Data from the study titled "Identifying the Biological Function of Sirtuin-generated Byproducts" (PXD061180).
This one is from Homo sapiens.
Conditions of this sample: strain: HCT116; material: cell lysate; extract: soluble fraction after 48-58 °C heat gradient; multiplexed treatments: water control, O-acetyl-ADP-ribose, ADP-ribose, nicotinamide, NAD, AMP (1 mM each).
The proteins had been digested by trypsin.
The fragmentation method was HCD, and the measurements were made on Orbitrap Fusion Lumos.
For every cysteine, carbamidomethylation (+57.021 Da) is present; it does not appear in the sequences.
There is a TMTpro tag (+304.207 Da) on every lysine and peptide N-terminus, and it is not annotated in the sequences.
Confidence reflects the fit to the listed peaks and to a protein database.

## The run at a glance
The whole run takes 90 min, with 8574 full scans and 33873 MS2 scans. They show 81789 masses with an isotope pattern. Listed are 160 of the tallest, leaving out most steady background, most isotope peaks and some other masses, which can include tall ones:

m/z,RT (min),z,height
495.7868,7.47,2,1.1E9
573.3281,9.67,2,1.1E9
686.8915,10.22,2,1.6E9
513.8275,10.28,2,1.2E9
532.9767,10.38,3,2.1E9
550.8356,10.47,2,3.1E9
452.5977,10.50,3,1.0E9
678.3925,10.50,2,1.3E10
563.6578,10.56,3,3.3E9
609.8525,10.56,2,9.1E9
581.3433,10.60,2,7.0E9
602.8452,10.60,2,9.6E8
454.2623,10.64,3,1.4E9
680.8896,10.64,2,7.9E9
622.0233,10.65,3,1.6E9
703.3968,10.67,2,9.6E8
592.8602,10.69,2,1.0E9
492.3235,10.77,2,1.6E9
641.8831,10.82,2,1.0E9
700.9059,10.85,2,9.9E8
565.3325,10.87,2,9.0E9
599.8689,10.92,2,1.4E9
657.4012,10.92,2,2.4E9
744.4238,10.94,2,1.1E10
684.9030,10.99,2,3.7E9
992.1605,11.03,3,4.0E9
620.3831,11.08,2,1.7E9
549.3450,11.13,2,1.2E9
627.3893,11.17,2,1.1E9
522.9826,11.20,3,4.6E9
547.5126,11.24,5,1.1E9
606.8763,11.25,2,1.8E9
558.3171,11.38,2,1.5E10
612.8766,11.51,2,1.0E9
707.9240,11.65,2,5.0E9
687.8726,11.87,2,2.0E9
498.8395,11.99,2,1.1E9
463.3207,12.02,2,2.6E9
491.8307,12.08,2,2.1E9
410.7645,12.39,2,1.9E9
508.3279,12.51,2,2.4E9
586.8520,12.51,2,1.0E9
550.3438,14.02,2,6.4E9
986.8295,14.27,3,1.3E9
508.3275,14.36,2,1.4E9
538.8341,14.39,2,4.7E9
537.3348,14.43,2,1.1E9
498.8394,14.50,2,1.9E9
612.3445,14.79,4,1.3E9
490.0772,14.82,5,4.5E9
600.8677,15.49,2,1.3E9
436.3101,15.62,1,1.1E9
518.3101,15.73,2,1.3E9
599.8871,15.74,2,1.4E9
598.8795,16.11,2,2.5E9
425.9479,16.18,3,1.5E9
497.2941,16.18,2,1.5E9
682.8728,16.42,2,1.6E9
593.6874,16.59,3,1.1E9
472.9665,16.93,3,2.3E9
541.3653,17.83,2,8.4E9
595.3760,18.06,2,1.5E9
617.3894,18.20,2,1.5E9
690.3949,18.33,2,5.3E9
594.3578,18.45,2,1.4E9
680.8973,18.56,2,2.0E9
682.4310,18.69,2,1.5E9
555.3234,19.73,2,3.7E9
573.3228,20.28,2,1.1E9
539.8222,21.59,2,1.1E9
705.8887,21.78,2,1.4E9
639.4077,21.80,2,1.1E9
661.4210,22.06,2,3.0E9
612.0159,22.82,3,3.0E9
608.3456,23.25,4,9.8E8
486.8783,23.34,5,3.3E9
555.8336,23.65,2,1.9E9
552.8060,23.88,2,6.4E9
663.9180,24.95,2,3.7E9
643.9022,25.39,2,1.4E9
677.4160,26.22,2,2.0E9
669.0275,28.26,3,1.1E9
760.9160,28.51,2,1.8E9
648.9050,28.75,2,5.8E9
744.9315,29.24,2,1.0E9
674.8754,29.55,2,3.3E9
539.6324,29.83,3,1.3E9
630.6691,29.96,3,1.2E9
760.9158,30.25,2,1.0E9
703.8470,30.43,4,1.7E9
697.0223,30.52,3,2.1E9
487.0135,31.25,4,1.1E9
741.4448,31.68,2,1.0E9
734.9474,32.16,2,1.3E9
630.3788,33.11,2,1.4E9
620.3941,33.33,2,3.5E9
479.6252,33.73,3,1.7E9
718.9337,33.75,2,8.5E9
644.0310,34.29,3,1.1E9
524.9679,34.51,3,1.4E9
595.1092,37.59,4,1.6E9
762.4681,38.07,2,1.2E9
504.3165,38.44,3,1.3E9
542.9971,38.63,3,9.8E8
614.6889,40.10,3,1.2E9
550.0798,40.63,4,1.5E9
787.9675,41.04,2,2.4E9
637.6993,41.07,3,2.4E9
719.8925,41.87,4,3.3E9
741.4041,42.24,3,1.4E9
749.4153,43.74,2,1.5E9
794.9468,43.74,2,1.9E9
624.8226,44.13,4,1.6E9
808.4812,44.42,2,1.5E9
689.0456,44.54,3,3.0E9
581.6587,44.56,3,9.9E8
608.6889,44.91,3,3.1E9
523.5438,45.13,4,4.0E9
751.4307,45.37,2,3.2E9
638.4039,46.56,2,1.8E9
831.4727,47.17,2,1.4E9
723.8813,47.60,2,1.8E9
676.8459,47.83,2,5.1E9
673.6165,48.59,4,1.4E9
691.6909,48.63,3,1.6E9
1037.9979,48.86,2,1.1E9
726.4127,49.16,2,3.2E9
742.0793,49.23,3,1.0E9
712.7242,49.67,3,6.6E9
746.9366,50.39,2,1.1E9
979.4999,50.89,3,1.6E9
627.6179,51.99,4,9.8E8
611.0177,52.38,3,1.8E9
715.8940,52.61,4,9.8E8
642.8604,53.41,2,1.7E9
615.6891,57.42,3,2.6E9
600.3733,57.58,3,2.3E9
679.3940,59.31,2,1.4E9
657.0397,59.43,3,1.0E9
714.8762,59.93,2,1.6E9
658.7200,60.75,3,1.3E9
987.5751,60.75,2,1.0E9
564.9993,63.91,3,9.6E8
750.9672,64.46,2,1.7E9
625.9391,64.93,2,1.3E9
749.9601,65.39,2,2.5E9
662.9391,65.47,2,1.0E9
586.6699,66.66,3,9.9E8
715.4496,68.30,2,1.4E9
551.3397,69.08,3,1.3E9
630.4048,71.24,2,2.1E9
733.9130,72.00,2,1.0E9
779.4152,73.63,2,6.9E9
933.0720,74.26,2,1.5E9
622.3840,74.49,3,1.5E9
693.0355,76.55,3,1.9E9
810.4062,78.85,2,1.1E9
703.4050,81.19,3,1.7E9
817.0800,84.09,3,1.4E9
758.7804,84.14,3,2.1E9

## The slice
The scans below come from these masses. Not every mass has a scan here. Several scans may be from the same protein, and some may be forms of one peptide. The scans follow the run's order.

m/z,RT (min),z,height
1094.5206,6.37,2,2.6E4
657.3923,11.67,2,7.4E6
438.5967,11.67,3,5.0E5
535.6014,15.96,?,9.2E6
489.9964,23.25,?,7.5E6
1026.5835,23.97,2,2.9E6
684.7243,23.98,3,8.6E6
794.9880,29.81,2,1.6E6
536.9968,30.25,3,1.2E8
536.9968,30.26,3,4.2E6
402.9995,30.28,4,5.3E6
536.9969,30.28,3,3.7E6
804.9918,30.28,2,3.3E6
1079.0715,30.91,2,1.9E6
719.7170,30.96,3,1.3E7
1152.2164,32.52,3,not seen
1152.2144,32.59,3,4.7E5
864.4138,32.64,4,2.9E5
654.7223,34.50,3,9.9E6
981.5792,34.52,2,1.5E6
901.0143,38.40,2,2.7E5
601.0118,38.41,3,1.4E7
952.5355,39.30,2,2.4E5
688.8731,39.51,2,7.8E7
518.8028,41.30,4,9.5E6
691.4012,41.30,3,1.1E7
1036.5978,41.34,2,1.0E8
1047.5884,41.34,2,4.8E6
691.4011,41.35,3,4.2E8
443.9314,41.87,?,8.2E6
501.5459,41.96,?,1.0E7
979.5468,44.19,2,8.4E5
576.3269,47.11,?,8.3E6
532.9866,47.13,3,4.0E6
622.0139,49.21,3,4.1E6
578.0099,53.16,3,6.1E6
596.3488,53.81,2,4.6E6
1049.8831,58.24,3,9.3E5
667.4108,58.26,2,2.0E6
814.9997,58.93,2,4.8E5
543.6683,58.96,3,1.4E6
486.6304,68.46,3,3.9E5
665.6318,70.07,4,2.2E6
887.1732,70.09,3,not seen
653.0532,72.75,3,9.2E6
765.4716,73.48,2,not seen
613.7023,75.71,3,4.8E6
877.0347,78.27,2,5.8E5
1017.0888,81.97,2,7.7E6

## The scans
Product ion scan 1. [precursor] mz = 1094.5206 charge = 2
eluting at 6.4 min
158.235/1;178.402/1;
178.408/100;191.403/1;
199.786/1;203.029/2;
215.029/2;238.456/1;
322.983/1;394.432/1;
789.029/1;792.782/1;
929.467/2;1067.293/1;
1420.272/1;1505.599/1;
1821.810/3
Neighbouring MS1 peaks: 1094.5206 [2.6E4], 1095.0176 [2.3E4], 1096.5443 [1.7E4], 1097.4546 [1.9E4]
Likeliest peptide: unassigned

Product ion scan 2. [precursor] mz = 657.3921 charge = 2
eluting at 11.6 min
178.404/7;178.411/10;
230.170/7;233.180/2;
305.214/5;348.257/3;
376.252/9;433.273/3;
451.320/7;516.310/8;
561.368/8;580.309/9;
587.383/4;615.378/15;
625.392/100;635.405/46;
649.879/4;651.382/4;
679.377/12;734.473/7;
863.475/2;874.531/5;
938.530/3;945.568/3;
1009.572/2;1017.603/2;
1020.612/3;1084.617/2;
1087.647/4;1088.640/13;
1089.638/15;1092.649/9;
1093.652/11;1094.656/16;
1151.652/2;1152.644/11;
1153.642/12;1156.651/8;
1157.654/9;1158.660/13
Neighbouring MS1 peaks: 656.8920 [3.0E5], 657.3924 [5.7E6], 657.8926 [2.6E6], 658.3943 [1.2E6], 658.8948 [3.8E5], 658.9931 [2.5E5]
Likeliest peptide: AGM[+15.9949]VPSK [99%]
From: Mitochondrial antiviral-signaling protein (MAVS, Q7Z434)
Assignments: 451.320 -> y1, 635.405 -> y3, 734.473 -> y4, 938.530 -> y6, 376.252 -> b1, 433.273 -> b2, 580.309 -> b3, 679.377 -> b4, 874.531 -> y6-CH4SO, 516.310 -> b3-CH4SO, 615.378 -> b4-CH4SO, 348.257 -> a1, 651.382 -> a4, 625.392 -> precursor-CH4SO^2, 305.214 -> cleaved tag

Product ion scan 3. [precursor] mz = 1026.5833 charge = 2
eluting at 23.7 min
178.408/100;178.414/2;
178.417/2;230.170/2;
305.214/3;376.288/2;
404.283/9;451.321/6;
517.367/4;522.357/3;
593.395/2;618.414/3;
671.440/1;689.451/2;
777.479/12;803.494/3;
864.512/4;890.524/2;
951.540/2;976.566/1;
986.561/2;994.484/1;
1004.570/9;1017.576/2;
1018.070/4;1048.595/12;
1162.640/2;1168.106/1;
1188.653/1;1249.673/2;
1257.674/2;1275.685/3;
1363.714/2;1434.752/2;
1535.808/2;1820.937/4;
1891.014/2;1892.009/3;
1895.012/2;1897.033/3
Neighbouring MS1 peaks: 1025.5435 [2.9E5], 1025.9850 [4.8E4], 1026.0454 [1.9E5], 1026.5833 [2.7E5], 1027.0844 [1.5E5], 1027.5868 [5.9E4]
Likeliest peptide: VLTANSNPSSPSAAK [99%]
From: MRG/MORF4L-binding protein (MRGBP, Q9NV56)
Assignments: 451.321 -> y1, 522.357 -> y2, 593.395 -> y3, 777.479 -> y5, 864.512 -> y6, 951.540 -> y7, 1048.595 -> y8, 1162.640 -> y9, 1249.673 -> y10, 1363.714 -> y11, 1434.752 -> y12, 1535.808 -> y13, 404.283 -> b1, 517.367 -> b2, 618.414 -> b3, 689.451 -> b4, 803.494 -> b5, 890.524 -> b6, 1004.570 -> b7, 1188.653 -> b9, 1275.685 -> b10, 671.440 -> b4-H2O, 986.561 -> b7-H2O, 1257.674 -> b10-H2O, 376.288 -> a1, 1017.576 -> precursor-H2O^2, 1018.070 -> precursor-NH3^2, 305.214 -> cleaved tag

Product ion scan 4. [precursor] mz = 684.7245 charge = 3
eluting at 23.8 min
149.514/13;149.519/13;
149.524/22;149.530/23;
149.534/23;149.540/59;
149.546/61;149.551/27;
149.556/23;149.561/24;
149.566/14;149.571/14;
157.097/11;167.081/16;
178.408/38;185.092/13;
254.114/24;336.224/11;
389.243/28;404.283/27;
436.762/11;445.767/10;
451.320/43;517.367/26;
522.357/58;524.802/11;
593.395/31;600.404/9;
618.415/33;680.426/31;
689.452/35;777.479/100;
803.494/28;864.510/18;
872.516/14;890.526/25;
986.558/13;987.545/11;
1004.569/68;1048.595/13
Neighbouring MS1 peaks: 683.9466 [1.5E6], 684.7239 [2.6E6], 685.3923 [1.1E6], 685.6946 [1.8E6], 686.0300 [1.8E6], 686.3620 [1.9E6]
Same neutral mass as scan 3, at another charge and at about the same time. The peaks in common include scan 3's b6, b7, y1, y2, y3, y5, y6 and y8.
Likeliest peptide: VLTANSNPSSPSAAK [99%]
From: MRG/MORF4L-binding protein (MRGBP, Q9NV56)
Assignments: 451.320 -> y1, 522.357 -> y2, 593.395 -> y3, 680.426 -> y4, 777.479 -> y5, 389.243 -> y5^2, 864.510 -> y6, 1048.595 -> y8, 524.802 -> y8^2, 404.283 -> b1, 517.367 -> b2, 618.415 -> b3, 689.452 -> b4, 803.494 -> b5, 890.526 -> b6, 1004.569 -> b7, 600.404 -> b3-H2O, 872.516 -> b6-H2O, 986.558 -> b7-H2O, 987.545 -> b7-NH3, 157.097 -> int. PS-CO, 167.081 -> int. PS-H2O, 185.092 -> int. PS

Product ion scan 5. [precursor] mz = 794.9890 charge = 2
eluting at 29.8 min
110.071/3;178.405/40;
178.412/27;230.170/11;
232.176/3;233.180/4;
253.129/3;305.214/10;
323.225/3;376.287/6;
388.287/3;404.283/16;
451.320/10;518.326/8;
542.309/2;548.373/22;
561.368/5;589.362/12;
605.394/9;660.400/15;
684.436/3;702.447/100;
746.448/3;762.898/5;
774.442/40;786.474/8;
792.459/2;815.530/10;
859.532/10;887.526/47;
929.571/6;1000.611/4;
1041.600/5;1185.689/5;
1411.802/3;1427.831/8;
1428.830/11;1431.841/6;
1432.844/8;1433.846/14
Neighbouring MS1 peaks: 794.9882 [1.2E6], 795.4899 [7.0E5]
Likeliest peptide: VNAANLPGPK [99%]
From: Terminal uridylyltransferase 4 (TUT4, Q5TAX3)
Assignments: 451.320 -> y1, 548.373 -> y2, 605.394 -> y3, 702.447 -> y4, 815.530 -> y5, 929.571 -> y6, 1000.611 -> y7, 1185.689 -> y9, 404.283 -> b1, 518.326 -> b2, 589.362 -> b3, 660.400 -> b4, 774.442 -> b5, 887.526 -> b6, 1041.600 -> b8, 684.436 -> y4-H2O, 376.287 -> a1, 561.368 -> a3, 746.448 -> a5, 859.532 -> a6, 786.474 -> precursor-NH3^2, 305.214 -> cleaved tag

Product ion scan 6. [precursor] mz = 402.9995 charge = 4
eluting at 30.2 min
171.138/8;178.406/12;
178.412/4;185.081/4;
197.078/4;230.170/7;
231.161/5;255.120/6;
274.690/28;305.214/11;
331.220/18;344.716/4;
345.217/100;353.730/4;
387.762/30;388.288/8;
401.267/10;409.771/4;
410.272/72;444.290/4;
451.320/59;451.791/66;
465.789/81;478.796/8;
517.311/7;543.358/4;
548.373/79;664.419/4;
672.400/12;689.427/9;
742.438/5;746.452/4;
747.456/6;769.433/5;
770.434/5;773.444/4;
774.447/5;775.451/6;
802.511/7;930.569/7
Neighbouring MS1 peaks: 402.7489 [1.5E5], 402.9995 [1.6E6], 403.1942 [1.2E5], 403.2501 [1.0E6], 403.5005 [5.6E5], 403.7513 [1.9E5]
Likeliest peptide: RVEIQMPK [99%]
From: Septin-9 (SEPTIN9, Q9UHD8)
Assignments: 451.320 -> y1, 548.373 -> y2, 274.690 -> y2^2, 231.161 -> b1^2, 689.427 -> b3, 345.217 -> b3^2, 802.511 -> b4, 930.569 -> b5, 465.789 -> b5^2, 543.358 -> b2-NH3, 672.400 -> b3-NH3, 305.214 -> cleaved tag

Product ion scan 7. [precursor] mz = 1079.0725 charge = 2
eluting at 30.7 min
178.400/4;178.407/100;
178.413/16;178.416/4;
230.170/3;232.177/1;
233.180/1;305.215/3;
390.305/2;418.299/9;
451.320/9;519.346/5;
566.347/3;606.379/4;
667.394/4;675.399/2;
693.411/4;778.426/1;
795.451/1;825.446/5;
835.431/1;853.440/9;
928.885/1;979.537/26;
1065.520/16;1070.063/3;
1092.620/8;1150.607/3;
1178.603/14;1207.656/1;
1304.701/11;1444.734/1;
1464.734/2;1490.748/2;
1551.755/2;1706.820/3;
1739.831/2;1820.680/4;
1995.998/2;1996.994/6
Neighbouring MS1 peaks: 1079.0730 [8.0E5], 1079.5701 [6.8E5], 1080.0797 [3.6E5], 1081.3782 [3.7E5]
Likeliest peptide: LTSSCPDLPSQTDK [99%]
From: Syntaxin-17 (STX17, P56962)
Assignments: 451.320 -> y1, 566.347 -> y2, 667.394 -> y3, 795.451 -> y4, 979.537 -> y6, 1092.620 -> y7, 1207.656 -> y8, 1304.701 -> y9, 1464.734 -> y10, 1551.755 -> y11, 1739.831 -> y13, 418.299 -> b1, 519.346 -> b2, 606.379 -> b3, 693.411 -> b4, 853.440 -> b5, 1065.520 -> b7, 1178.603 -> b8, 1490.748 -> b11, 1706.820 -> b13, 778.426 -> y4-NH3, 675.399 -> b4-H2O, 835.431 -> b5-H2O, 390.305 -> a1, 825.446 -> a5, 1150.607 -> a8, 1070.063 -> precursor-H2O^2, 305.215 -> cleaved tag

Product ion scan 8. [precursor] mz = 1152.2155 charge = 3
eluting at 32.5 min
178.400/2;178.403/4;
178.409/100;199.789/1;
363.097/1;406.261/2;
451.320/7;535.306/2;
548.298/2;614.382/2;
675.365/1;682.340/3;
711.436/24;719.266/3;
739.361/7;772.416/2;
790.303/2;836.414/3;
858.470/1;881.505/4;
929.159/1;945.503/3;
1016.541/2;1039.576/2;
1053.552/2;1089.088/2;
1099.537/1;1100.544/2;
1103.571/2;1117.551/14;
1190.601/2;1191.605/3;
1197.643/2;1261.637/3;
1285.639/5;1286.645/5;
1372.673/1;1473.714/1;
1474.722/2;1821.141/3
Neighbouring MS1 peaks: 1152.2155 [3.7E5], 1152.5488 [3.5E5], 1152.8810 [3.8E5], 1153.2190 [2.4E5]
Likeliest peptide: TEM[+15.9949]GPPPSPASTCSDASSIASSASM[+15.9949]PYK [99%]
From: E3 ubiquitin-protein ligase UBR5 (UBR5, O95071)
Assignments: 451.320 -> y1, 614.382 -> y2, 711.436 -> y3, 858.470 -> y4, 945.503 -> y5, 1016.541 -> y6, 1103.571 -> y7, 1190.601 -> y8, 1261.637 -> y9, 406.261 -> b1, 535.306 -> b2, 682.340 -> b3, 739.361 -> b4, 836.414 -> b5, 1117.551 -> b8, 1285.639 -> b10, 1372.673 -> b11, 1473.714 -> b12, 881.505 -> y5-CH4SO, 1039.576 -> y7-CH4SO, 1197.643 -> y9-CH4SO, 675.365 -> b4-CH4SO, 772.416 -> b5-CH4SO, 1053.552 -> b8-CH4SO, 1099.537 -> b8-H2O, 363.097 -> int. CSD, 1100.544 -> b8-H2O iso1, 1286.645 -> b10 iso1, 1474.722 -> b12 iso1

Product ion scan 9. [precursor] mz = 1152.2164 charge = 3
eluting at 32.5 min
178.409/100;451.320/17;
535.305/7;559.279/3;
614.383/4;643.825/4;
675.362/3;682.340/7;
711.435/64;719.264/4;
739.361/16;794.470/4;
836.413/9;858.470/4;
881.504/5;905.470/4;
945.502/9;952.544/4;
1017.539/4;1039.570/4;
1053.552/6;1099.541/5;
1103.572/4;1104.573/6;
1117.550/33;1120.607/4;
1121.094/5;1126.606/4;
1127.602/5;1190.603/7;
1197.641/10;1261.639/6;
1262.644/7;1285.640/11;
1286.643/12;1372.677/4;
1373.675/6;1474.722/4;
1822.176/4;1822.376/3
Same precursor as scan 8 and at about the same time. The peaks in common include that scan's y1, y2, y3, y4, y5, y7, y8 and y9.
Likeliest peptide: TEM[+15.9949]GPPPSPASTCSDASSIASSASM[+15.9949]PYK [99%]
From: E3 ubiquitin-protein ligase UBR5 (UBR5, O95071)
Assignments: 451.320 -> y1, 614.383 -> y2, 711.435 -> y3, 858.470 -> y4, 945.502 -> y5, 1103.572 -> y7, 1190.603 -> y8, 1261.639 -> y9, 535.305 -> b2, 682.340 -> b3, 739.361 -> b4, 836.413 -> b5, 1117.550 -> b8, 1285.640 -> b10, 1372.677 -> b11, 794.470 -> y4-CH4SO, 881.504 -> y5-CH4SO, 952.544 -> y6-CH4SO, 1039.570 -> y7-CH4SO, 1126.606 -> y8-CH4SO, 1197.641 -> y9-CH4SO, 675.362 -> b4-CH4SO, 1053.552 -> b8-CH4SO, 1099.541 -> b8-H2O, 1127.602 -> y8-CH4SO iso1, 1262.644 -> y9 iso1, 1286.643 -> b10 iso1, 1373.675 -> b11 iso1

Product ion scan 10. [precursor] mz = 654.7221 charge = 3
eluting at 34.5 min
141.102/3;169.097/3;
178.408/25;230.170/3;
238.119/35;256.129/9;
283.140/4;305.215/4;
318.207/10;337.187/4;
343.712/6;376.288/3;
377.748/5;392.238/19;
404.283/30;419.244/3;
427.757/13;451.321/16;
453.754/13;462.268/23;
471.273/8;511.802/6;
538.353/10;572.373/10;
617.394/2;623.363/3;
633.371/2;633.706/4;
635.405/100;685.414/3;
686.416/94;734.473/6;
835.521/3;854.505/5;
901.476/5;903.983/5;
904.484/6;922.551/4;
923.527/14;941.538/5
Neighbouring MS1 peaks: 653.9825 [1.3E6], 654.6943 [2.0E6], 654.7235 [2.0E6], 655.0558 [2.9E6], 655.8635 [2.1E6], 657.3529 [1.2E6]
Likeliest peptide: VPANPASVSTVPSK [99%]
From: Mitochondrial antiviral-signaling protein (MAVS, Q7Z434)
Assignments: 451.321 -> y1, 538.353 -> y2, 635.405 -> y3, 318.207 -> y3^2, 734.473 -> y4, 835.521 -> y5, 922.551 -> y6, 404.283 -> b1, 572.373 -> b3, 686.416 -> b4, 854.505 -> b6, 941.538 -> b7, 617.394 -> y3-H2O, 923.527 -> b7-H2O, 376.288 -> a1, 141.102 -> int. PA-CO, 169.097 -> int. PA, 238.119 -> int. PAS-H2O, 256.129 -> int. PAS, 283.140 -> int. PAN, 305.215 -> cleaved tag

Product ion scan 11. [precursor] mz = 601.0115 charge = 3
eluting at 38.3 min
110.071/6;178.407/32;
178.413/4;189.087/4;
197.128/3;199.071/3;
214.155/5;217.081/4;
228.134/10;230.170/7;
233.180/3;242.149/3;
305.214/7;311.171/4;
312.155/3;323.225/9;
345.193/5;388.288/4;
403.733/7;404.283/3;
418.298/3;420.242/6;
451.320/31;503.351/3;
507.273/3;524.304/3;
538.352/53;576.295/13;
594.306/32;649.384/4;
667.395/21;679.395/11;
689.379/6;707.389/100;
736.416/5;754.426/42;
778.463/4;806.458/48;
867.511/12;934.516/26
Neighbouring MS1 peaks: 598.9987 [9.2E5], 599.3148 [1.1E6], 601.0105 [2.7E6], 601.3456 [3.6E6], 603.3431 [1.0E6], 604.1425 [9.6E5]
Likeliest peptide: DSSLVQLSESK [99%]
From: Calcium-binding and coiled-coil domain-containing protein 1 (CALCOCO1, Q9P1Z2)
Assignments: 451.320 -> y1, 538.352 -> y2, 667.395 -> y3, 754.426 -> y4, 867.511 -> y5, 420.242 -> b1, 507.273 -> b2, 594.306 -> b3, 707.389 -> b4, 806.458 -> b5, 934.516 -> b6, 649.384 -> y3-H2O, 736.416 -> y4-H2O, 576.295 -> b3-H2O, 689.379 -> b4-H2O, 679.395 -> a4, 778.463 -> a5, 189.087 -> int. SE-CO, 199.071 -> int. SE-H2O, 214.155 -> int. QL-CO, 217.081 -> int. SE, 228.134 -> int. VQ, 242.149 -> int. QL, 305.214 -> cleaved tag

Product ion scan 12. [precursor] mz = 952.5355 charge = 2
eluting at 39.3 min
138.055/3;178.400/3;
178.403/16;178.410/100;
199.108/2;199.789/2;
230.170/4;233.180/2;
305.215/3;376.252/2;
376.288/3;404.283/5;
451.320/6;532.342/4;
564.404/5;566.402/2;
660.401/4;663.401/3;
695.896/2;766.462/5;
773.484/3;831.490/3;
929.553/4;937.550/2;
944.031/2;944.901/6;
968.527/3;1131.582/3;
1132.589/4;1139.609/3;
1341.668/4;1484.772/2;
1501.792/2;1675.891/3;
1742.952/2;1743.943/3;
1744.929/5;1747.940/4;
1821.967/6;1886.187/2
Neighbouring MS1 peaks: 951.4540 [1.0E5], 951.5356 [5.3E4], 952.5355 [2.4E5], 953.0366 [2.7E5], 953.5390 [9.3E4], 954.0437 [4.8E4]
Likeliest peptide: VQQIYSDSDLK [99%]
From: E3 ubiquitin-protein ligase MIB1 (MIB1, Q86YT6)
Assignments: 451.320 -> y1, 564.404 -> y2, 766.462 -> y4, 968.527 -> y6, 1131.582 -> y7, 404.283 -> b1, 532.342 -> b2, 660.401 -> b3, 773.484 -> b4, 376.288 -> a1, 944.031 -> precursor-NH3^2, 305.215 -> cleaved tag

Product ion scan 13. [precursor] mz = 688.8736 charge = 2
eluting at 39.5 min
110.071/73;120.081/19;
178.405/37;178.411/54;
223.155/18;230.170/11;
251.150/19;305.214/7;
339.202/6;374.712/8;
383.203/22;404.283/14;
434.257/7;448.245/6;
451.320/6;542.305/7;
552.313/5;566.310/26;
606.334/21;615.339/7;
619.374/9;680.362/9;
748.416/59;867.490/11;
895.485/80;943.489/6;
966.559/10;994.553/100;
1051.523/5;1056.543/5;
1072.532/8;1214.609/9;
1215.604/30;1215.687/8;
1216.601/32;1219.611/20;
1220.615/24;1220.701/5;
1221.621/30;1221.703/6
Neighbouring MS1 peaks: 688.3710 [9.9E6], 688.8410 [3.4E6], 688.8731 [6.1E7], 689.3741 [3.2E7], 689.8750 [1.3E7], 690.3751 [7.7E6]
Likeliest peptide: VTNEFVHIN [90%]
From: Serine/threonine-protein phosphatase 6 catalytic subunit (PPP6C, O00743)
Assignments: 383.203 -> y3, 404.283 -> b1, 619.374 -> b3, 748.416 -> b4, 895.485 -> b5, 994.553 -> b6, 566.310 -> b7^2, 867.490 -> a5, 966.559 -> a6, 680.362 -> precursor-NH3^2, 223.155 -> int. HI-CO, 251.150 -> int. HI, 110.071 -> Imm-H, 120.081 -> Imm-F, 305.214 -> cleaved tag

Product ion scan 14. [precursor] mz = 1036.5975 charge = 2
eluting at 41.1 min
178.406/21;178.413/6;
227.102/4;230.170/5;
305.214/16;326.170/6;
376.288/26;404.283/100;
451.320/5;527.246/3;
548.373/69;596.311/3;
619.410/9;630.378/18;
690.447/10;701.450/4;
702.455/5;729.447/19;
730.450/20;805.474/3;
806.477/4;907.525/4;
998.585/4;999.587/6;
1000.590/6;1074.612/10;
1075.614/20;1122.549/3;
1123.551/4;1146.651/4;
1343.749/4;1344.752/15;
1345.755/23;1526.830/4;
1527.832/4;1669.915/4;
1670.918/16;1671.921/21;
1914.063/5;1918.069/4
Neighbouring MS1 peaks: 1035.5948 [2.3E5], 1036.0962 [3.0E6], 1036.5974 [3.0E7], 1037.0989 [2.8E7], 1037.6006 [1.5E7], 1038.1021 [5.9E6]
Likeliest peptide: VPEVPTAPATDAAPK [99%]
From: Septin-9 (SEPTIN9, Q9UHD8)
Assignments: 451.320 -> y1, 548.373 -> y2, 619.410 -> y3, 690.447 -> y4, 805.474 -> y5, 1074.612 -> y8, 1343.749 -> y11, 404.283 -> b1, 630.378 -> b3, 729.447 -> b4, 998.585 -> b7, 376.288 -> a1, 701.450 -> a4, 227.102 -> int. PE, 326.170 -> int. PEV, 527.246 -> int. PATDAA, 305.214 -> cleaved tag

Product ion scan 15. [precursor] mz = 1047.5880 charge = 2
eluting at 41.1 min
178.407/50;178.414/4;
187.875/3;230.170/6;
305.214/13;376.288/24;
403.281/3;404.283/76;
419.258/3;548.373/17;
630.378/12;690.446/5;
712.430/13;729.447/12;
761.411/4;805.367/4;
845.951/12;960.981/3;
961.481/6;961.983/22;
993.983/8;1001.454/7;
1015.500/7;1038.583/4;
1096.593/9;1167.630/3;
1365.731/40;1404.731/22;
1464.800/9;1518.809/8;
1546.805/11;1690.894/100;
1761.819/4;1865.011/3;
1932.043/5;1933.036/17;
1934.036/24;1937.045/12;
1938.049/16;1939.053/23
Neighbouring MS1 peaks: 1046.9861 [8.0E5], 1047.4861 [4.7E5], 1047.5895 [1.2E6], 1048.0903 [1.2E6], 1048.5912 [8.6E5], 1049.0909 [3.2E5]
Relative to scan 14, the neutral mass is about 21.98 Da heavier. Shared peaks include scan 14's b1, b3, b4, y2 and y4. Moved by the same mass: that scan's y8 to 1096.593, y11 to 1365.731.
Likeliest peptide: VPEVPTAPATDAAPK, carrying a sodium ion in place of a proton (+21.982 Da) at an undetermined site [90%]
From: Septin-9 (SEPTIN9, Q9UHD8)
Assignments: 548.373 -> y2, 690.446 -> y4, 1096.593 -> y8, 1167.630 -> y9, 1365.731 -> y11, 1464.800 -> y12, 1690.894 -> y14, 845.951 -> y14^2, 404.283 -> b1, 630.378 -> b3, 729.447 -> b4, 1404.731 -> b11, 1546.805 -> b13, 376.288 -> a1, 1518.809 -> a13, 1038.583 -> precursor-H2O^2, 305.214 -> cleaved tag

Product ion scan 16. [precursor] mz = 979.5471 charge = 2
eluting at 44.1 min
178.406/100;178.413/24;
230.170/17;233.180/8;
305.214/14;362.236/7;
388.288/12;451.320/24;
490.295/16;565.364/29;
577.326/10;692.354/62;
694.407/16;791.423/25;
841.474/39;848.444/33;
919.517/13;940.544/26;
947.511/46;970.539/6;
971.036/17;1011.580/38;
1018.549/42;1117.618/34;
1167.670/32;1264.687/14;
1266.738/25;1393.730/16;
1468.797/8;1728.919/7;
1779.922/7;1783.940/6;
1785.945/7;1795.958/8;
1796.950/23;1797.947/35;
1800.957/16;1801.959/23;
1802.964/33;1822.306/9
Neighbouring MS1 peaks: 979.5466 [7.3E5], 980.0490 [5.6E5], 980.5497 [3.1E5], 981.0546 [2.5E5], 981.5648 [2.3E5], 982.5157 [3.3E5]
Likeliest peptide: GQSDVGVAVFENK [99%]
From: Kelch-like protein 9 (KLHL9, Q9P2J3) (or a close relative)
Assignments: 451.320 -> y1, 565.364 -> y2, 694.407 -> y3, 841.474 -> y4, 940.544 -> y5, 1011.580 -> y6, 1167.670 -> y8, 1266.738 -> y9, 1468.797 -> y11, 362.236 -> b1, 490.295 -> b2, 577.326 -> b3, 692.354 -> b4, 791.423 -> b5, 848.444 -> b6, 947.511 -> b7, 1018.549 -> b8, 1117.618 -> b9, 1264.687 -> b10, 1393.730 -> b11, 919.517 -> a7, 970.539 -> precursor-H2O^2, 971.036 -> precursor-NH3^2, 305.214 -> cleaved tag

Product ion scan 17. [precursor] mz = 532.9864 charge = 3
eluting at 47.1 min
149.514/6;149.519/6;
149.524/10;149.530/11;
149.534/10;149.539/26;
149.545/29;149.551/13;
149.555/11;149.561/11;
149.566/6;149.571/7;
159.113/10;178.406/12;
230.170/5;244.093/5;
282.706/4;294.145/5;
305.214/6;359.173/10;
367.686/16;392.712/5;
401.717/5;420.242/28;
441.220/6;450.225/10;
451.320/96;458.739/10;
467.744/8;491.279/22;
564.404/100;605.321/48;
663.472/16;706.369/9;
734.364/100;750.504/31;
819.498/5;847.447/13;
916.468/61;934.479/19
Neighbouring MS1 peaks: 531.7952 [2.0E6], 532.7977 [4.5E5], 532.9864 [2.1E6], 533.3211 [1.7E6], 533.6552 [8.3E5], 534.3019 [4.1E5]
Likeliest peptide: GADGETVVLK [85%]
From: Tenascin-R (TNR, Q92752)
Assignments: 451.320 -> y1, 564.404 -> y2, 282.706 -> y2^2, 663.472 -> y3, 605.321 -> b4, 734.364 -> b5, 934.479 -> b7, 916.468 -> b7-H2O, 706.369 -> a5, 244.093 -> int. ADG, 305.214 -> cleaved tag

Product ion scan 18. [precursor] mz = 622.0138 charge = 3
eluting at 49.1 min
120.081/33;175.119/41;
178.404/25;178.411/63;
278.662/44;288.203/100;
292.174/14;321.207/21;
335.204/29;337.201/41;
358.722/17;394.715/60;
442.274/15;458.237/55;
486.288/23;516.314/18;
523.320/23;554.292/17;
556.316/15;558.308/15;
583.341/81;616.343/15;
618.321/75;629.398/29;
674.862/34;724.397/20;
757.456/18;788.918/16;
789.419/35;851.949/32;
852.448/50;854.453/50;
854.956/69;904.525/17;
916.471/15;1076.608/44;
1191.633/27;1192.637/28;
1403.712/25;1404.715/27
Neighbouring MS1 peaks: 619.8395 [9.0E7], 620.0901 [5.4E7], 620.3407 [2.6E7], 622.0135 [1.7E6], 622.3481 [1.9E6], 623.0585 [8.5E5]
Likeliest peptide: RPDDTAFQIVELR [99%]
From: SUN domain-containing protein 1 (SUN1, O94901)
Assignments: 175.119 -> y1, 288.203 -> y2, 516.314 -> y4, 629.398 -> y5, 757.456 -> y6, 904.525 -> y7, 1076.608 -> y9, 1191.633 -> y10, 1403.712 -> y12, 337.201 -> b3^2, 394.715 -> b4^2, 554.292 -> b7^2, 618.321 -> b8^2, 674.862 -> b9^2, 724.397 -> b10^2, 788.918 -> b11^2, 616.343 -> precursor-NH3^3, 120.081 -> Imm-F, 1192.637 -> y10 iso1, 1404.715 -> y12 iso1

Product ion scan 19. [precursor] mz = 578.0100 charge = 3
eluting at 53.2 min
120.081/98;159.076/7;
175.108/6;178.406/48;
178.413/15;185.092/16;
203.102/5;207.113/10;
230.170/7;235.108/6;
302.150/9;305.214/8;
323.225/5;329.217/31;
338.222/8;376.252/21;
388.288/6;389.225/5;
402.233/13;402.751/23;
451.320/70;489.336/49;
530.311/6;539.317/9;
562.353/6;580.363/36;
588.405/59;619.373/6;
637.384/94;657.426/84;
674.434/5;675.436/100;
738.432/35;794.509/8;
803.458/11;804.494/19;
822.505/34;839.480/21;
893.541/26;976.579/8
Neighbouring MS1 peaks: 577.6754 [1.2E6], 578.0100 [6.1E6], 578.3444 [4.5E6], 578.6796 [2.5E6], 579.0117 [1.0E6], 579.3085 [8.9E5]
Likeliest peptide: ALVSFATTGEK [99%]
From: ER membrane protein complex subunit 1 (EMC1, Q8N766)
Assignments: 451.320 -> y1, 580.363 -> y2, 637.384 -> y3, 738.432 -> y4, 839.480 -> y5, 376.252 -> b1, 489.336 -> b2, 588.405 -> b3, 675.436 -> b4, 822.505 -> b5, 893.541 -> b6, 562.353 -> y2-H2O, 619.373 -> y3-H2O, 657.426 -> b4-H2O, 804.494 -> b5-H2O, 976.579 -> b7-H2O, 794.509 -> a5, 159.076 -> int. TG, 175.108 -> int. TT-CO, 185.092 -> int. TT-H2O, 203.102 -> int. TT, 207.113 -> int. SF-CO, 235.108 -> int. SF, 120.081 -> Imm-F, 305.214 -> cleaved tag

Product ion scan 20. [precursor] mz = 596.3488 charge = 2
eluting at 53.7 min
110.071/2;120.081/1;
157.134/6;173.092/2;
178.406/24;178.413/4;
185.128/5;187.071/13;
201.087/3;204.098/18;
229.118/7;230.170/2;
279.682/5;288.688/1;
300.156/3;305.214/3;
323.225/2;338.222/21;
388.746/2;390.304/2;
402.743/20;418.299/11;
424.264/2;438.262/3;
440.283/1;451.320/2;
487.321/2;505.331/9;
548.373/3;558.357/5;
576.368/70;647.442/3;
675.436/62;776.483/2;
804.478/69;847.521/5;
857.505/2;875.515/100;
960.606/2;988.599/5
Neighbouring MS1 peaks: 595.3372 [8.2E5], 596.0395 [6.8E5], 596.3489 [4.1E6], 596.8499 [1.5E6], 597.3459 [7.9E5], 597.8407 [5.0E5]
Likeliest peptide: LSAVEAIAN [99%]
From: E3 ubiquitin-protein ligase UBR5 (UBR5, O95071)
Assignments: 204.098 -> y2, 418.299 -> b1, 505.331 -> b2, 576.368 -> b3, 675.436 -> b4, 804.478 -> b5, 875.515 -> b6, 988.599 -> b7, 187.071 -> y2-NH3, 300.156 -> y3-NH3, 487.321 -> b2-H2O, 558.357 -> b3-H2O, 857.505 -> b6-H2O, 390.304 -> a1, 548.373 -> a3, 647.442 -> a4, 776.483 -> a5, 847.521 -> a6, 960.606 -> a7, 157.134 -> int. AI-CO, 173.092 -> int. EA-CO, 185.128 -> int. AI, 201.087 -> int. EA, 229.118 -> int. VE, 305.214 -> cleaved tag

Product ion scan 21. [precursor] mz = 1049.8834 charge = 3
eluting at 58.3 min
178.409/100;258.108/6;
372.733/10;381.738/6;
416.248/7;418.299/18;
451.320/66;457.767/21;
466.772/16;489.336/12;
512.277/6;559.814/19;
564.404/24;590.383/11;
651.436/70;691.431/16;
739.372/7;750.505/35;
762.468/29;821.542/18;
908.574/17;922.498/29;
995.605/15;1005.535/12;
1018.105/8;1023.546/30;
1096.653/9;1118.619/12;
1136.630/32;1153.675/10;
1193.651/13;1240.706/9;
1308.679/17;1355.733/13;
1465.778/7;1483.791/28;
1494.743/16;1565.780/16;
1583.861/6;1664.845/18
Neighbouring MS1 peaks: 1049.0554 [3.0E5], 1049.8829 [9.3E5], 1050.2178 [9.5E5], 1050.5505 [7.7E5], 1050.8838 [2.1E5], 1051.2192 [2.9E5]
Likeliest peptide: LATTACTLGDGEAVGADSGTSSAVSLK [99%]
From: SUN domain-containing protein 1 (SUN1, O94901)
Assignments: 451.320 -> y1, 564.404 -> y2, 651.436 -> y3, 750.505 -> y4, 821.542 -> y5, 908.574 -> y6, 995.605 -> y7, 1096.653 -> y8, 1153.675 -> y9, 1240.706 -> y10, 1355.733 -> y11, 1483.791 -> y13, 418.299 -> b1, 489.336 -> b2, 590.383 -> b3, 691.431 -> b4, 762.468 -> b5, 922.498 -> b6, 1023.546 -> b7, 1136.630 -> b8, 1193.651 -> b9, 1308.679 -> b10, 1494.743 -> b12, 1565.780 -> b13, 1664.845 -> b14, 1465.778 -> y13-H2O, 1005.535 -> b7-H2O, 1118.619 -> b8-H2O, 258.108 -> int. GEA

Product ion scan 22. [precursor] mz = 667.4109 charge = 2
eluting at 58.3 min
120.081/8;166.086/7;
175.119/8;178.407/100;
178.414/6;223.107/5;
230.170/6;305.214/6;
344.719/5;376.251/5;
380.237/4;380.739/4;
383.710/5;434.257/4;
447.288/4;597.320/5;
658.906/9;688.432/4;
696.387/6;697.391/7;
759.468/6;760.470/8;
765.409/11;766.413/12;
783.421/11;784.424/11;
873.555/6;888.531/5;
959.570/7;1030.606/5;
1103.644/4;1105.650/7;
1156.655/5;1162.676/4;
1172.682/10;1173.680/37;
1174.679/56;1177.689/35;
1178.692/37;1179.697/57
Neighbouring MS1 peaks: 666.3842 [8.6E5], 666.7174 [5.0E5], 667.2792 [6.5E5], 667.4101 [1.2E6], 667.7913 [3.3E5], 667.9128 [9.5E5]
Likeliest peptide: AAIQALLSSR [75%]
From: NADPH:adrenodoxin oxidoreductase, mitochondrial (FDXR, P22570), if the peptide is right
Assignments: 175.119 -> y1, 376.251 -> b1, 447.288 -> b2, 688.432 -> b4, 759.468 -> b5, 305.214 -> cleaved tag

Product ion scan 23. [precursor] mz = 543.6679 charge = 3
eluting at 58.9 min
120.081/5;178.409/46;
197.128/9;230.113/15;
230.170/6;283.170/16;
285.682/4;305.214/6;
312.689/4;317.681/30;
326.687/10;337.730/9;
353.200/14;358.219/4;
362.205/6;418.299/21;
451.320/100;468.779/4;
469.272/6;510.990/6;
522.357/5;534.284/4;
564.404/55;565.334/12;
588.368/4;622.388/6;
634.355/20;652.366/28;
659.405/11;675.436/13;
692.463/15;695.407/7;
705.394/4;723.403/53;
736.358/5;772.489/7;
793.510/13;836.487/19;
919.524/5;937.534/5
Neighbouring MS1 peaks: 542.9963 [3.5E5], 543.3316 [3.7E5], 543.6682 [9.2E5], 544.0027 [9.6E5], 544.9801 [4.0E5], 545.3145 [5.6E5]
Likeliest peptide: LM[+15.9949]SALTQLK [99%]
From: Disabled homolog 2-interacting protein (DAB2IP, Q5VWQ8)
Assignments: 451.320 -> y1, 564.404 -> y2, 692.463 -> y3, 793.510 -> y4, 418.299 -> b1, 565.334 -> b2, 652.366 -> b3, 723.403 -> b4, 836.487 -> b5, 937.534 -> b6, 675.436 -> y3-NH3, 588.368 -> b3-CH4SO, 634.355 -> b3-H2O, 659.405 -> b4-CH4SO, 705.394 -> b4-H2O, 772.489 -> b5-CH4SO, 919.524 -> b6-H2O, 695.407 -> a4, 230.113 -> int. TQ, 305.214 -> cleaved tag

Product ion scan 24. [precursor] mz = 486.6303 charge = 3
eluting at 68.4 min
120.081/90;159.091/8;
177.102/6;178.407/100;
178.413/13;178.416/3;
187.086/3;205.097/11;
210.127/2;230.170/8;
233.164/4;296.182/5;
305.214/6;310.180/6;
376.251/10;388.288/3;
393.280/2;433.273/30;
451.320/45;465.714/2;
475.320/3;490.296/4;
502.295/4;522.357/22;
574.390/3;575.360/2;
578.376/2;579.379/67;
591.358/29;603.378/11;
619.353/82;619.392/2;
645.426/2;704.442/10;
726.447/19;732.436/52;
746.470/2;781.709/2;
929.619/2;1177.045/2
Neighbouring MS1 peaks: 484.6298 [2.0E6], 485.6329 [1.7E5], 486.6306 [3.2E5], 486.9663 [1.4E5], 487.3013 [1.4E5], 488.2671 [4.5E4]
Likeliest peptide: AGWLFGAK [99%]
From: Serine/threonine-protein phosphatase 6 catalytic subunit (PPP6C, O00743)
Assignments: 451.320 -> y1, 522.357 -> y2, 579.379 -> y3, 726.447 -> y4, 376.251 -> b1, 433.273 -> b2, 619.353 -> b3, 732.436 -> b4, 591.358 -> a3, 704.442 -> a4, 177.102 -> int. FG-CO, 205.097 -> int. FG, 120.081 -> Imm-F, 159.091 -> Imm-W, 305.214 -> cleaved tag

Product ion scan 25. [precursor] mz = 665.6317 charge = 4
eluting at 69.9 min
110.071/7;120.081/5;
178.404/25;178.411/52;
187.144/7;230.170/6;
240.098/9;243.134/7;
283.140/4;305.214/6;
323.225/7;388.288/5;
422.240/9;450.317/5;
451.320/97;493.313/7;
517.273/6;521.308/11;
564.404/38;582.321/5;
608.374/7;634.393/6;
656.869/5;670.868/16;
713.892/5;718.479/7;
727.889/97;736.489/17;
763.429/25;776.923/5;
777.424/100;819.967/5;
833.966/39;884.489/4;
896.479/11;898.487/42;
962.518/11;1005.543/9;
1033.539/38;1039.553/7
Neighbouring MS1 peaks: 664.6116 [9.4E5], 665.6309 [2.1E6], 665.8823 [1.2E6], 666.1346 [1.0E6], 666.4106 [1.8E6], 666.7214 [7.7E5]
Likeliest peptide: YNLNSHPPLNVLEQATIK [99%]
From: E3 ubiquitin-protein ligase UBR5 (UBR5, O95071)
Assignments: 451.320 -> y1, 564.404 -> y2, 736.489 -> y4, 582.321 -> b2, 896.479 -> b5, 1033.539 -> b6, 517.273 -> b6^2, 670.868 -> b9^2, 727.889 -> b10^2, 777.424 -> b11^2, 833.966 -> b12^2, 898.487 -> b13^2, 962.518 -> b14^2, 718.479 -> y4-H2O, 1039.553 -> b16-H2O^2, 1005.543 -> a6, 243.134 -> int. LE, 422.240 -> int. PPLN, 521.308 -> int. PPLNV, 634.393 -> int. PPLNVL, 110.071 -> Imm-H, 305.214 -> cleaved tag

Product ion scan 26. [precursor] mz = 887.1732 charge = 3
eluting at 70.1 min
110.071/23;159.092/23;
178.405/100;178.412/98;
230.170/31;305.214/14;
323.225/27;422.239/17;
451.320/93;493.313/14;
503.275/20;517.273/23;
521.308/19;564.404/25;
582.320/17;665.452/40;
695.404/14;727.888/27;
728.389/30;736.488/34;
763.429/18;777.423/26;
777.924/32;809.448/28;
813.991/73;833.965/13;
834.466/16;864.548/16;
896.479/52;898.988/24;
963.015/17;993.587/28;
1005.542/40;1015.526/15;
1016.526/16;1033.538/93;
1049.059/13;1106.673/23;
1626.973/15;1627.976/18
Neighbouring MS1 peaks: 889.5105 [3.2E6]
Same neutral mass as scan 25, in a different charge state and at about the same time. The peaks in common include scan 25's b6, b6^2, b10^2, b11^2, b12^2, y1, y2 and y4.
Likeliest peptide: YNLNSHPPLNVLEQATIK [99%]
From: E3 ubiquitin-protein ligase UBR5 (UBR5, O95071)
Assignments: 451.320 -> y1, 564.404 -> y2, 665.452 -> y3, 736.488 -> y4, 864.548 -> y5, 993.587 -> y6, 1106.673 -> y7, 1626.973 -> y12, 813.991 -> y12^2, 582.320 -> b2, 695.404 -> b3, 809.448 -> b4, 896.479 -> b5, 1033.538 -> b6, 517.273 -> b6^2, 727.888 -> b10^2, 777.423 -> b11^2, 833.965 -> b12^2, 1015.526 -> b6-H2O, 1005.542 -> a6, 422.239 -> int. PPLN, 521.308 -> int. PPLNV, 110.071 -> Imm-H, 305.214 -> cleaved tag, 728.389 -> b10^2 iso1, 777.924 -> b11^2 iso1, 834.466 -> b12^2 iso1, 1016.526 -> b6-H2O iso1, 1627.976 -> y12 iso1

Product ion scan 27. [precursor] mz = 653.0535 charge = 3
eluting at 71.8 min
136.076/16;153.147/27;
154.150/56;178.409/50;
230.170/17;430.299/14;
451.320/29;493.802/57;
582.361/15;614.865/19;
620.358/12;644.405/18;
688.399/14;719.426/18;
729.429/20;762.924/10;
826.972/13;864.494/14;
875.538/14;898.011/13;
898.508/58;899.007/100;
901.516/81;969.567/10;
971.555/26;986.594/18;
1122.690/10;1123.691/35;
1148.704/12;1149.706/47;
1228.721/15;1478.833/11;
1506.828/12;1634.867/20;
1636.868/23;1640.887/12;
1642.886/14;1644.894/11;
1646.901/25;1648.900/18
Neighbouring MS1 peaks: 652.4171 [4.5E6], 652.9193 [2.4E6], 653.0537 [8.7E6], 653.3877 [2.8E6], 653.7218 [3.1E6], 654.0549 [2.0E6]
Likeliest peptide: SLRPLDIEFMK [75%]
From: Septin-9 (SEPTIN9, Q9UHD8) (or a close relative), if the peptide is right
Assignments: 451.320 -> y1, 582.361 -> y2, 729.429 -> y3, 971.555 -> y5, 986.594 -> b6, 493.802 -> b6^2, 1228.721 -> b8, 614.865 -> b8^2, 688.399 -> b9^2, 1506.828 -> b10, 644.405 -> b3-NH3, 969.567 -> b6-NH3, 1478.833 -> a10

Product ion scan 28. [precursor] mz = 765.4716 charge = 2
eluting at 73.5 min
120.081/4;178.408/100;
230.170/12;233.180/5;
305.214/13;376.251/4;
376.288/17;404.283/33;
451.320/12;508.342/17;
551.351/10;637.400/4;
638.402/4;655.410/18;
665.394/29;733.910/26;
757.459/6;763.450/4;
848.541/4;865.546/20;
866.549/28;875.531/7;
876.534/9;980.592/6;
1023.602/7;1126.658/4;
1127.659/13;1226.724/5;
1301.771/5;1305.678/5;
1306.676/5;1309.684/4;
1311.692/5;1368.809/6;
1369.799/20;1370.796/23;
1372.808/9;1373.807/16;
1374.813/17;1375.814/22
Likeliest peptide: VFNPIFGK [99%]
From: ER membrane protein complex subunit 1 (EMC1, Q8N766)
Assignments: 451.320 -> y1, 508.342 -> y2, 655.410 -> y3, 865.546 -> y5, 1126.658 -> y7, 404.283 -> b1, 551.351 -> b2, 665.394 -> b3, 875.531 -> b5, 376.288 -> a1, 637.400 -> a3, 120.081 -> Imm-F, 305.214 -> cleaved tag

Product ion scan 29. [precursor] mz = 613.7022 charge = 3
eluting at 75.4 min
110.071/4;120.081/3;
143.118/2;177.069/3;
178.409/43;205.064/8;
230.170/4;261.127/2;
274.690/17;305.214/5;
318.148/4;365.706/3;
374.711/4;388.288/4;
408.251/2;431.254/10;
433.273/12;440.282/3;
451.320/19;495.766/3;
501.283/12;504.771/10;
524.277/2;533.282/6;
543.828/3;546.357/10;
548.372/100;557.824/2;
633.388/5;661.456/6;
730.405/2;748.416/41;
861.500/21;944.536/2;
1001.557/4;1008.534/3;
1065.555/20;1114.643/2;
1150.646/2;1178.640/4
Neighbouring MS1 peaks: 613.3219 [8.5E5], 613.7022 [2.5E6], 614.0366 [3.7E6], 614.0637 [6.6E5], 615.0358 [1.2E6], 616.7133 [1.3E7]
Likeliest peptide: QISDLM[+15.9949]GLIPK [99%]
From: E3 ubiquitin-protein ligase UBR5 (UBR5, O95071)
Assignments: 451.320 -> y1, 548.372 -> y2, 274.690 -> y2^2, 661.456 -> y3, 433.273 -> b1, 546.357 -> b2, 633.388 -> b3, 748.416 -> b4, 861.500 -> b5, 1008.534 -> b6, 1065.555 -> b7, 1178.640 -> b8, 730.405 -> b4-H2O, 944.536 -> b6-CH4SO, 1001.557 -> b7-CH4SO, 1114.643 -> b8-CH4SO, 1150.646 -> a8, 177.069 -> int. M[+15.9949]G-CO, 205.064 -> int. M[+15.9949]G, 261.127 -> int. LM[+15.9949], 318.148 -> int. LM[+15.9949]G, 305.214 -> cleaved tag

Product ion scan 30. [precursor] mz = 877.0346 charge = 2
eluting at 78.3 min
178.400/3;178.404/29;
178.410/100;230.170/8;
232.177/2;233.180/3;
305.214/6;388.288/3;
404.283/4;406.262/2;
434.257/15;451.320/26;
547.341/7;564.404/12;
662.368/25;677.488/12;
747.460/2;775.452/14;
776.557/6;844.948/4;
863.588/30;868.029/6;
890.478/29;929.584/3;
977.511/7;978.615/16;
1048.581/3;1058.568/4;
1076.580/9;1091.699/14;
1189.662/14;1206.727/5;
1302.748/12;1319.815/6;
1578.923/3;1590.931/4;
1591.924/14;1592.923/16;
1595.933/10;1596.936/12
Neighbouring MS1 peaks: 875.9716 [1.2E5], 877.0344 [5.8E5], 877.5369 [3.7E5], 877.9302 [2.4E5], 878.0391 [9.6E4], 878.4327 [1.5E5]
Likeliest peptide: ELDLN[+0.9840]SVLLK [99%]
From: Ribonuclease T2 (RNASET2, O00584)
Assignments: 451.320 -> y1, 564.404 -> y2, 677.488 -> y3, 776.557 -> y4, 863.588 -> y5, 978.615 -> y6, 1091.699 -> y7, 1206.727 -> y8, 1319.815 -> y9, 434.257 -> b1, 547.341 -> b2, 662.368 -> b3, 775.452 -> b4, 890.478 -> b5, 977.511 -> b6, 1076.580 -> b7, 1189.662 -> b8, 1302.748 -> b9, 1058.568 -> b7-H2O, 406.262 -> a1, 747.460 -> a4, 1048.581 -> a7, 868.029 -> precursor-H2O^2, 305.214 -> cleaved tag

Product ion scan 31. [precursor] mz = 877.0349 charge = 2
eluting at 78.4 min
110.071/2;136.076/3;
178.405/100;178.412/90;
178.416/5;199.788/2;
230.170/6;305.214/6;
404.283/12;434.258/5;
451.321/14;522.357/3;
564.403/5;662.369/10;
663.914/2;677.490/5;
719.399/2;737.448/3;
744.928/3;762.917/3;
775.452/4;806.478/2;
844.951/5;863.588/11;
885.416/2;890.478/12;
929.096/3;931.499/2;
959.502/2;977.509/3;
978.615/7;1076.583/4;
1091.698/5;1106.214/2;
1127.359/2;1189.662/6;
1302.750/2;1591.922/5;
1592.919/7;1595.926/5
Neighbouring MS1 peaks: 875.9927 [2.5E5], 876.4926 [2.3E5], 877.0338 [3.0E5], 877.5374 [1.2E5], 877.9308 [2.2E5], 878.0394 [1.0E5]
Same precursor as scan 30 and at about the same time. Shared peaks include that scan's b8, b9, y1, y2, y3, y5, y6 and y7.
Likeliest peptide: ELDLN[+0.9840]SVLLK [99%]
From: Ribonuclease T2 (RNASET2, O00584)
Assignments: 451.321 -> y1, 564.403 -> y2, 677.490 -> y3, 863.588 -> y5, 978.615 -> y6, 1091.698 -> y7, 434.258 -> b1, 662.369 -> b3, 775.452 -> b4, 890.478 -> b5, 977.509 -> b6, 1076.583 -> b7, 1189.662 -> b8, 1302.750 -> b9, 959.502 -> b6-H2O, 305.214 -> cleaved tag

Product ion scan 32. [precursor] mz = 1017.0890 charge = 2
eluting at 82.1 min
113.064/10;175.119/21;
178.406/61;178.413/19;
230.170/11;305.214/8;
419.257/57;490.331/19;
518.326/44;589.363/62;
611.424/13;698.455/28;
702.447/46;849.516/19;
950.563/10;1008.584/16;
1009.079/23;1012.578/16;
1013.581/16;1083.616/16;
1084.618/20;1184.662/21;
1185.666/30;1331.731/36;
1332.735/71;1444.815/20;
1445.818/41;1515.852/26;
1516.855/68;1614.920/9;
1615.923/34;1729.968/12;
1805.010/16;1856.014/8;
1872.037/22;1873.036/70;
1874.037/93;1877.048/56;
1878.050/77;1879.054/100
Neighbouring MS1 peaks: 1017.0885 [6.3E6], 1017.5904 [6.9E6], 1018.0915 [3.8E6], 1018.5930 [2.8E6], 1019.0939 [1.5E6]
Likeliest peptide: NVAIFTAGQESPIILR [99%]
From: E3 ubiquitin-protein ligase UBR5 (UBR5, O95071)
Assignments: 175.119 -> y1, 611.424 -> y5, 698.455 -> y6, 1012.578 -> y9, 1083.616 -> y10, 1184.662 -> y11, 1331.731 -> y12, 1444.815 -> y13, 1515.852 -> y14, 1614.920 -> y15, 419.257 -> b1, 518.326 -> b2, 589.363 -> b3, 702.447 -> b4, 849.516 -> b5, 950.563 -> b6, 490.331 -> a2, 1008.584 -> precursor-NH3^2, 305.214 -> cleaved tag, 1009.079 -> precursor-NH3^2 iso1, 1013.581 -> y9 iso1, 1084.618 -> y10 iso1, 1185.666 -> y11 iso1

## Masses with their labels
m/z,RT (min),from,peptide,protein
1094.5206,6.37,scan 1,unknown,-
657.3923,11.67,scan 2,AGM[+15.9949]VPSK,MAVS
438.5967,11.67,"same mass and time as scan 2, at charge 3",AGM[+15.9949]VPSK,MAVS
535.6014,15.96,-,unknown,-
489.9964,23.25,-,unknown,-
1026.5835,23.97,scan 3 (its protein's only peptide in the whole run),VLTANSNPSSPSAAK,MRGBP (rests on one peptide)
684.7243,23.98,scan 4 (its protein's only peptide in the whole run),VLTANSNPSSPSAAK,MRGBP (rests on one peptide)
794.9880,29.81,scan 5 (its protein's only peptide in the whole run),VNAANLPGPK,TUT4 (rests on one peptide)
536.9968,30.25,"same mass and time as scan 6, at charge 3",RVEIQMPK,SEPTIN9
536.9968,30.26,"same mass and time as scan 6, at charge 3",RVEIQMPK,SEPTIN9
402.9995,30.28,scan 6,RVEIQMPK,SEPTIN9
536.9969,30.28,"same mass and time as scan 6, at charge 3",RVEIQMPK,SEPTIN9
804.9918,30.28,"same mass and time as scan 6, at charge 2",RVEIQMPK,SEPTIN9
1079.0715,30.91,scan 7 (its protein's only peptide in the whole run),LTSSCPDLPSQTDK,STX17 (rests on one peptide)
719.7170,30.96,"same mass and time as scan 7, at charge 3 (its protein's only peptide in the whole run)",LTSSCPDLPSQTDK,STX17 (rests on one peptide)
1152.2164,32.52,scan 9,TEM[+15.9949]GPPPSPASTCSDASSIASSASM[+15.9949]PYK,UBR5
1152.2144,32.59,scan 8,TEM[+15.9949]GPPPSPASTCSDASSIASSASM[+15.9949]PYK,UBR5
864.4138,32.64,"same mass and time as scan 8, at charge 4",TEM[+15.9949]GPPPSPASTCSDASSIASSASM[+15.9949]PYK,UBR5
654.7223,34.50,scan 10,VPANPASVSTVPSK,MAVS
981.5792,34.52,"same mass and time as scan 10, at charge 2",VPANPASVSTVPSK,MAVS
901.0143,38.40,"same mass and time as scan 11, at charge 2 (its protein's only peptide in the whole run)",DSSLVQLSESK,CALCOCO1 (rests on one peptide)
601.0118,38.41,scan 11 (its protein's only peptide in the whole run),DSSLVQLSESK,CALCOCO1 (rests on one peptide)
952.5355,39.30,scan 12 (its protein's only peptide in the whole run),VQQIYSDSDLK,MIB1 (rests on one peptide)
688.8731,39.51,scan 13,VTNEFVHIN,PPP6C
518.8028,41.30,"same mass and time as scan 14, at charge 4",VPEVPTAPATDAAPK,SEPTIN9
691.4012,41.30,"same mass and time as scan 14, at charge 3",VPEVPTAPATDAAPK,SEPTIN9
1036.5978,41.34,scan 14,VPEVPTAPATDAAPK,SEPTIN9
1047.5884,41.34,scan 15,"VPEVPTAPATDAAPK plus a sodium ion in place of a proton (+21.982 Da), site not determined",SEPTIN9
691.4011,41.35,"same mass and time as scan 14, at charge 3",VPEVPTAPATDAAPK,SEPTIN9
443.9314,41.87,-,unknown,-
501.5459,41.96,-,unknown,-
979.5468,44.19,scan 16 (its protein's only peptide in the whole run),GQSDVGVAVFENK,KLHL9 (or a close relative) (rests on one peptide)
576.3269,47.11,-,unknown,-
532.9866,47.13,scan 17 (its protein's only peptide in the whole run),GADGETVVLK,TNR (rests on one peptide)
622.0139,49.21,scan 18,RPDDTAFQIVELR,SUN1
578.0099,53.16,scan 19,ALVSFATTGEK,EMC1
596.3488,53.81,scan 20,LSAVEAIAN,UBR5
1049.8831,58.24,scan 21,LATTACTLGDGEAVGADSGTSSAVSLK,SUN1
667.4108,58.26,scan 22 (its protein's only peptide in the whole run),AAIQALLSSR (uncertain),"FDXR, if the peptide is right (rests on one peptide)"
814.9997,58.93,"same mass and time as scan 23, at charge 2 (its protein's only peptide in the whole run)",LM[+15.9949]SALTQLK,DAB2IP (rests on one peptide)
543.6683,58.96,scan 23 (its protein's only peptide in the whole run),LM[+15.9949]SALTQLK,DAB2IP (rests on one peptide)
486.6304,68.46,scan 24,AGWLFGAK,PPP6C
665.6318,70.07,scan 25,YNLNSHPPLNVLEQATIK,UBR5
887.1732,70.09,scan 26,YNLNSHPPLNVLEQATIK,UBR5
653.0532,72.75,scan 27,SLRPLDIEFMK (uncertain),"SEPTIN9 (or a close relative), if the peptide is right"
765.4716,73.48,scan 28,VFNPIFGK,EMC1
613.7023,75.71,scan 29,QISDLM[+15.9949]GLIPK,UBR5
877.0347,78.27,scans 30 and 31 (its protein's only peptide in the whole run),ELDLN[+0.9840]SVLLK,RNASET2 (rests on one peptide)
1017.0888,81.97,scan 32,NVAIFTAGQESPIILR,UBR5

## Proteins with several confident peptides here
- Scans 2 and 10: 2 peptides of Mitochondrial antiviral-signaling protein (MAVS, Q7Z434). These scans cover residues 312-325 and 356-362 of its 540 residues.
- Scans 6, 14 and 15: 2 peptides of Septin-9 (SEPTIN9, Q9UHD8). These scans cover residues 172-194 of its 586 residues. Scan 27 may belong here too.
- Scans 8, 9, 20, 25, 26, 29 and 32: 5 peptides of E3 ubiquitin-protein ligase UBR5 (UBR5, O95071). These scans cover residues 32-49, 605-632, 798-813, 956-964 and 1794-1804 of its 2799 residues.
- Scans 13 and 24: 2 peptides of Serine/threonine-protein phosphatase 6 catalytic subunit (PPP6C, O00743). These scans cover residues 212-228 of its 305 residues.
- Scans 18 and 21: 2 peptides of SUN domain-containing protein 1 (SUN1, O94901). These scans cover residues 58-84 and 749-761 of its 785 residues.
- Scans 19 and 28: 2 peptides of ER membrane protein complex subunit 1 (EMC1, Q8N766). These scans cover residues 320-330 and 603-610 of its 993 residues.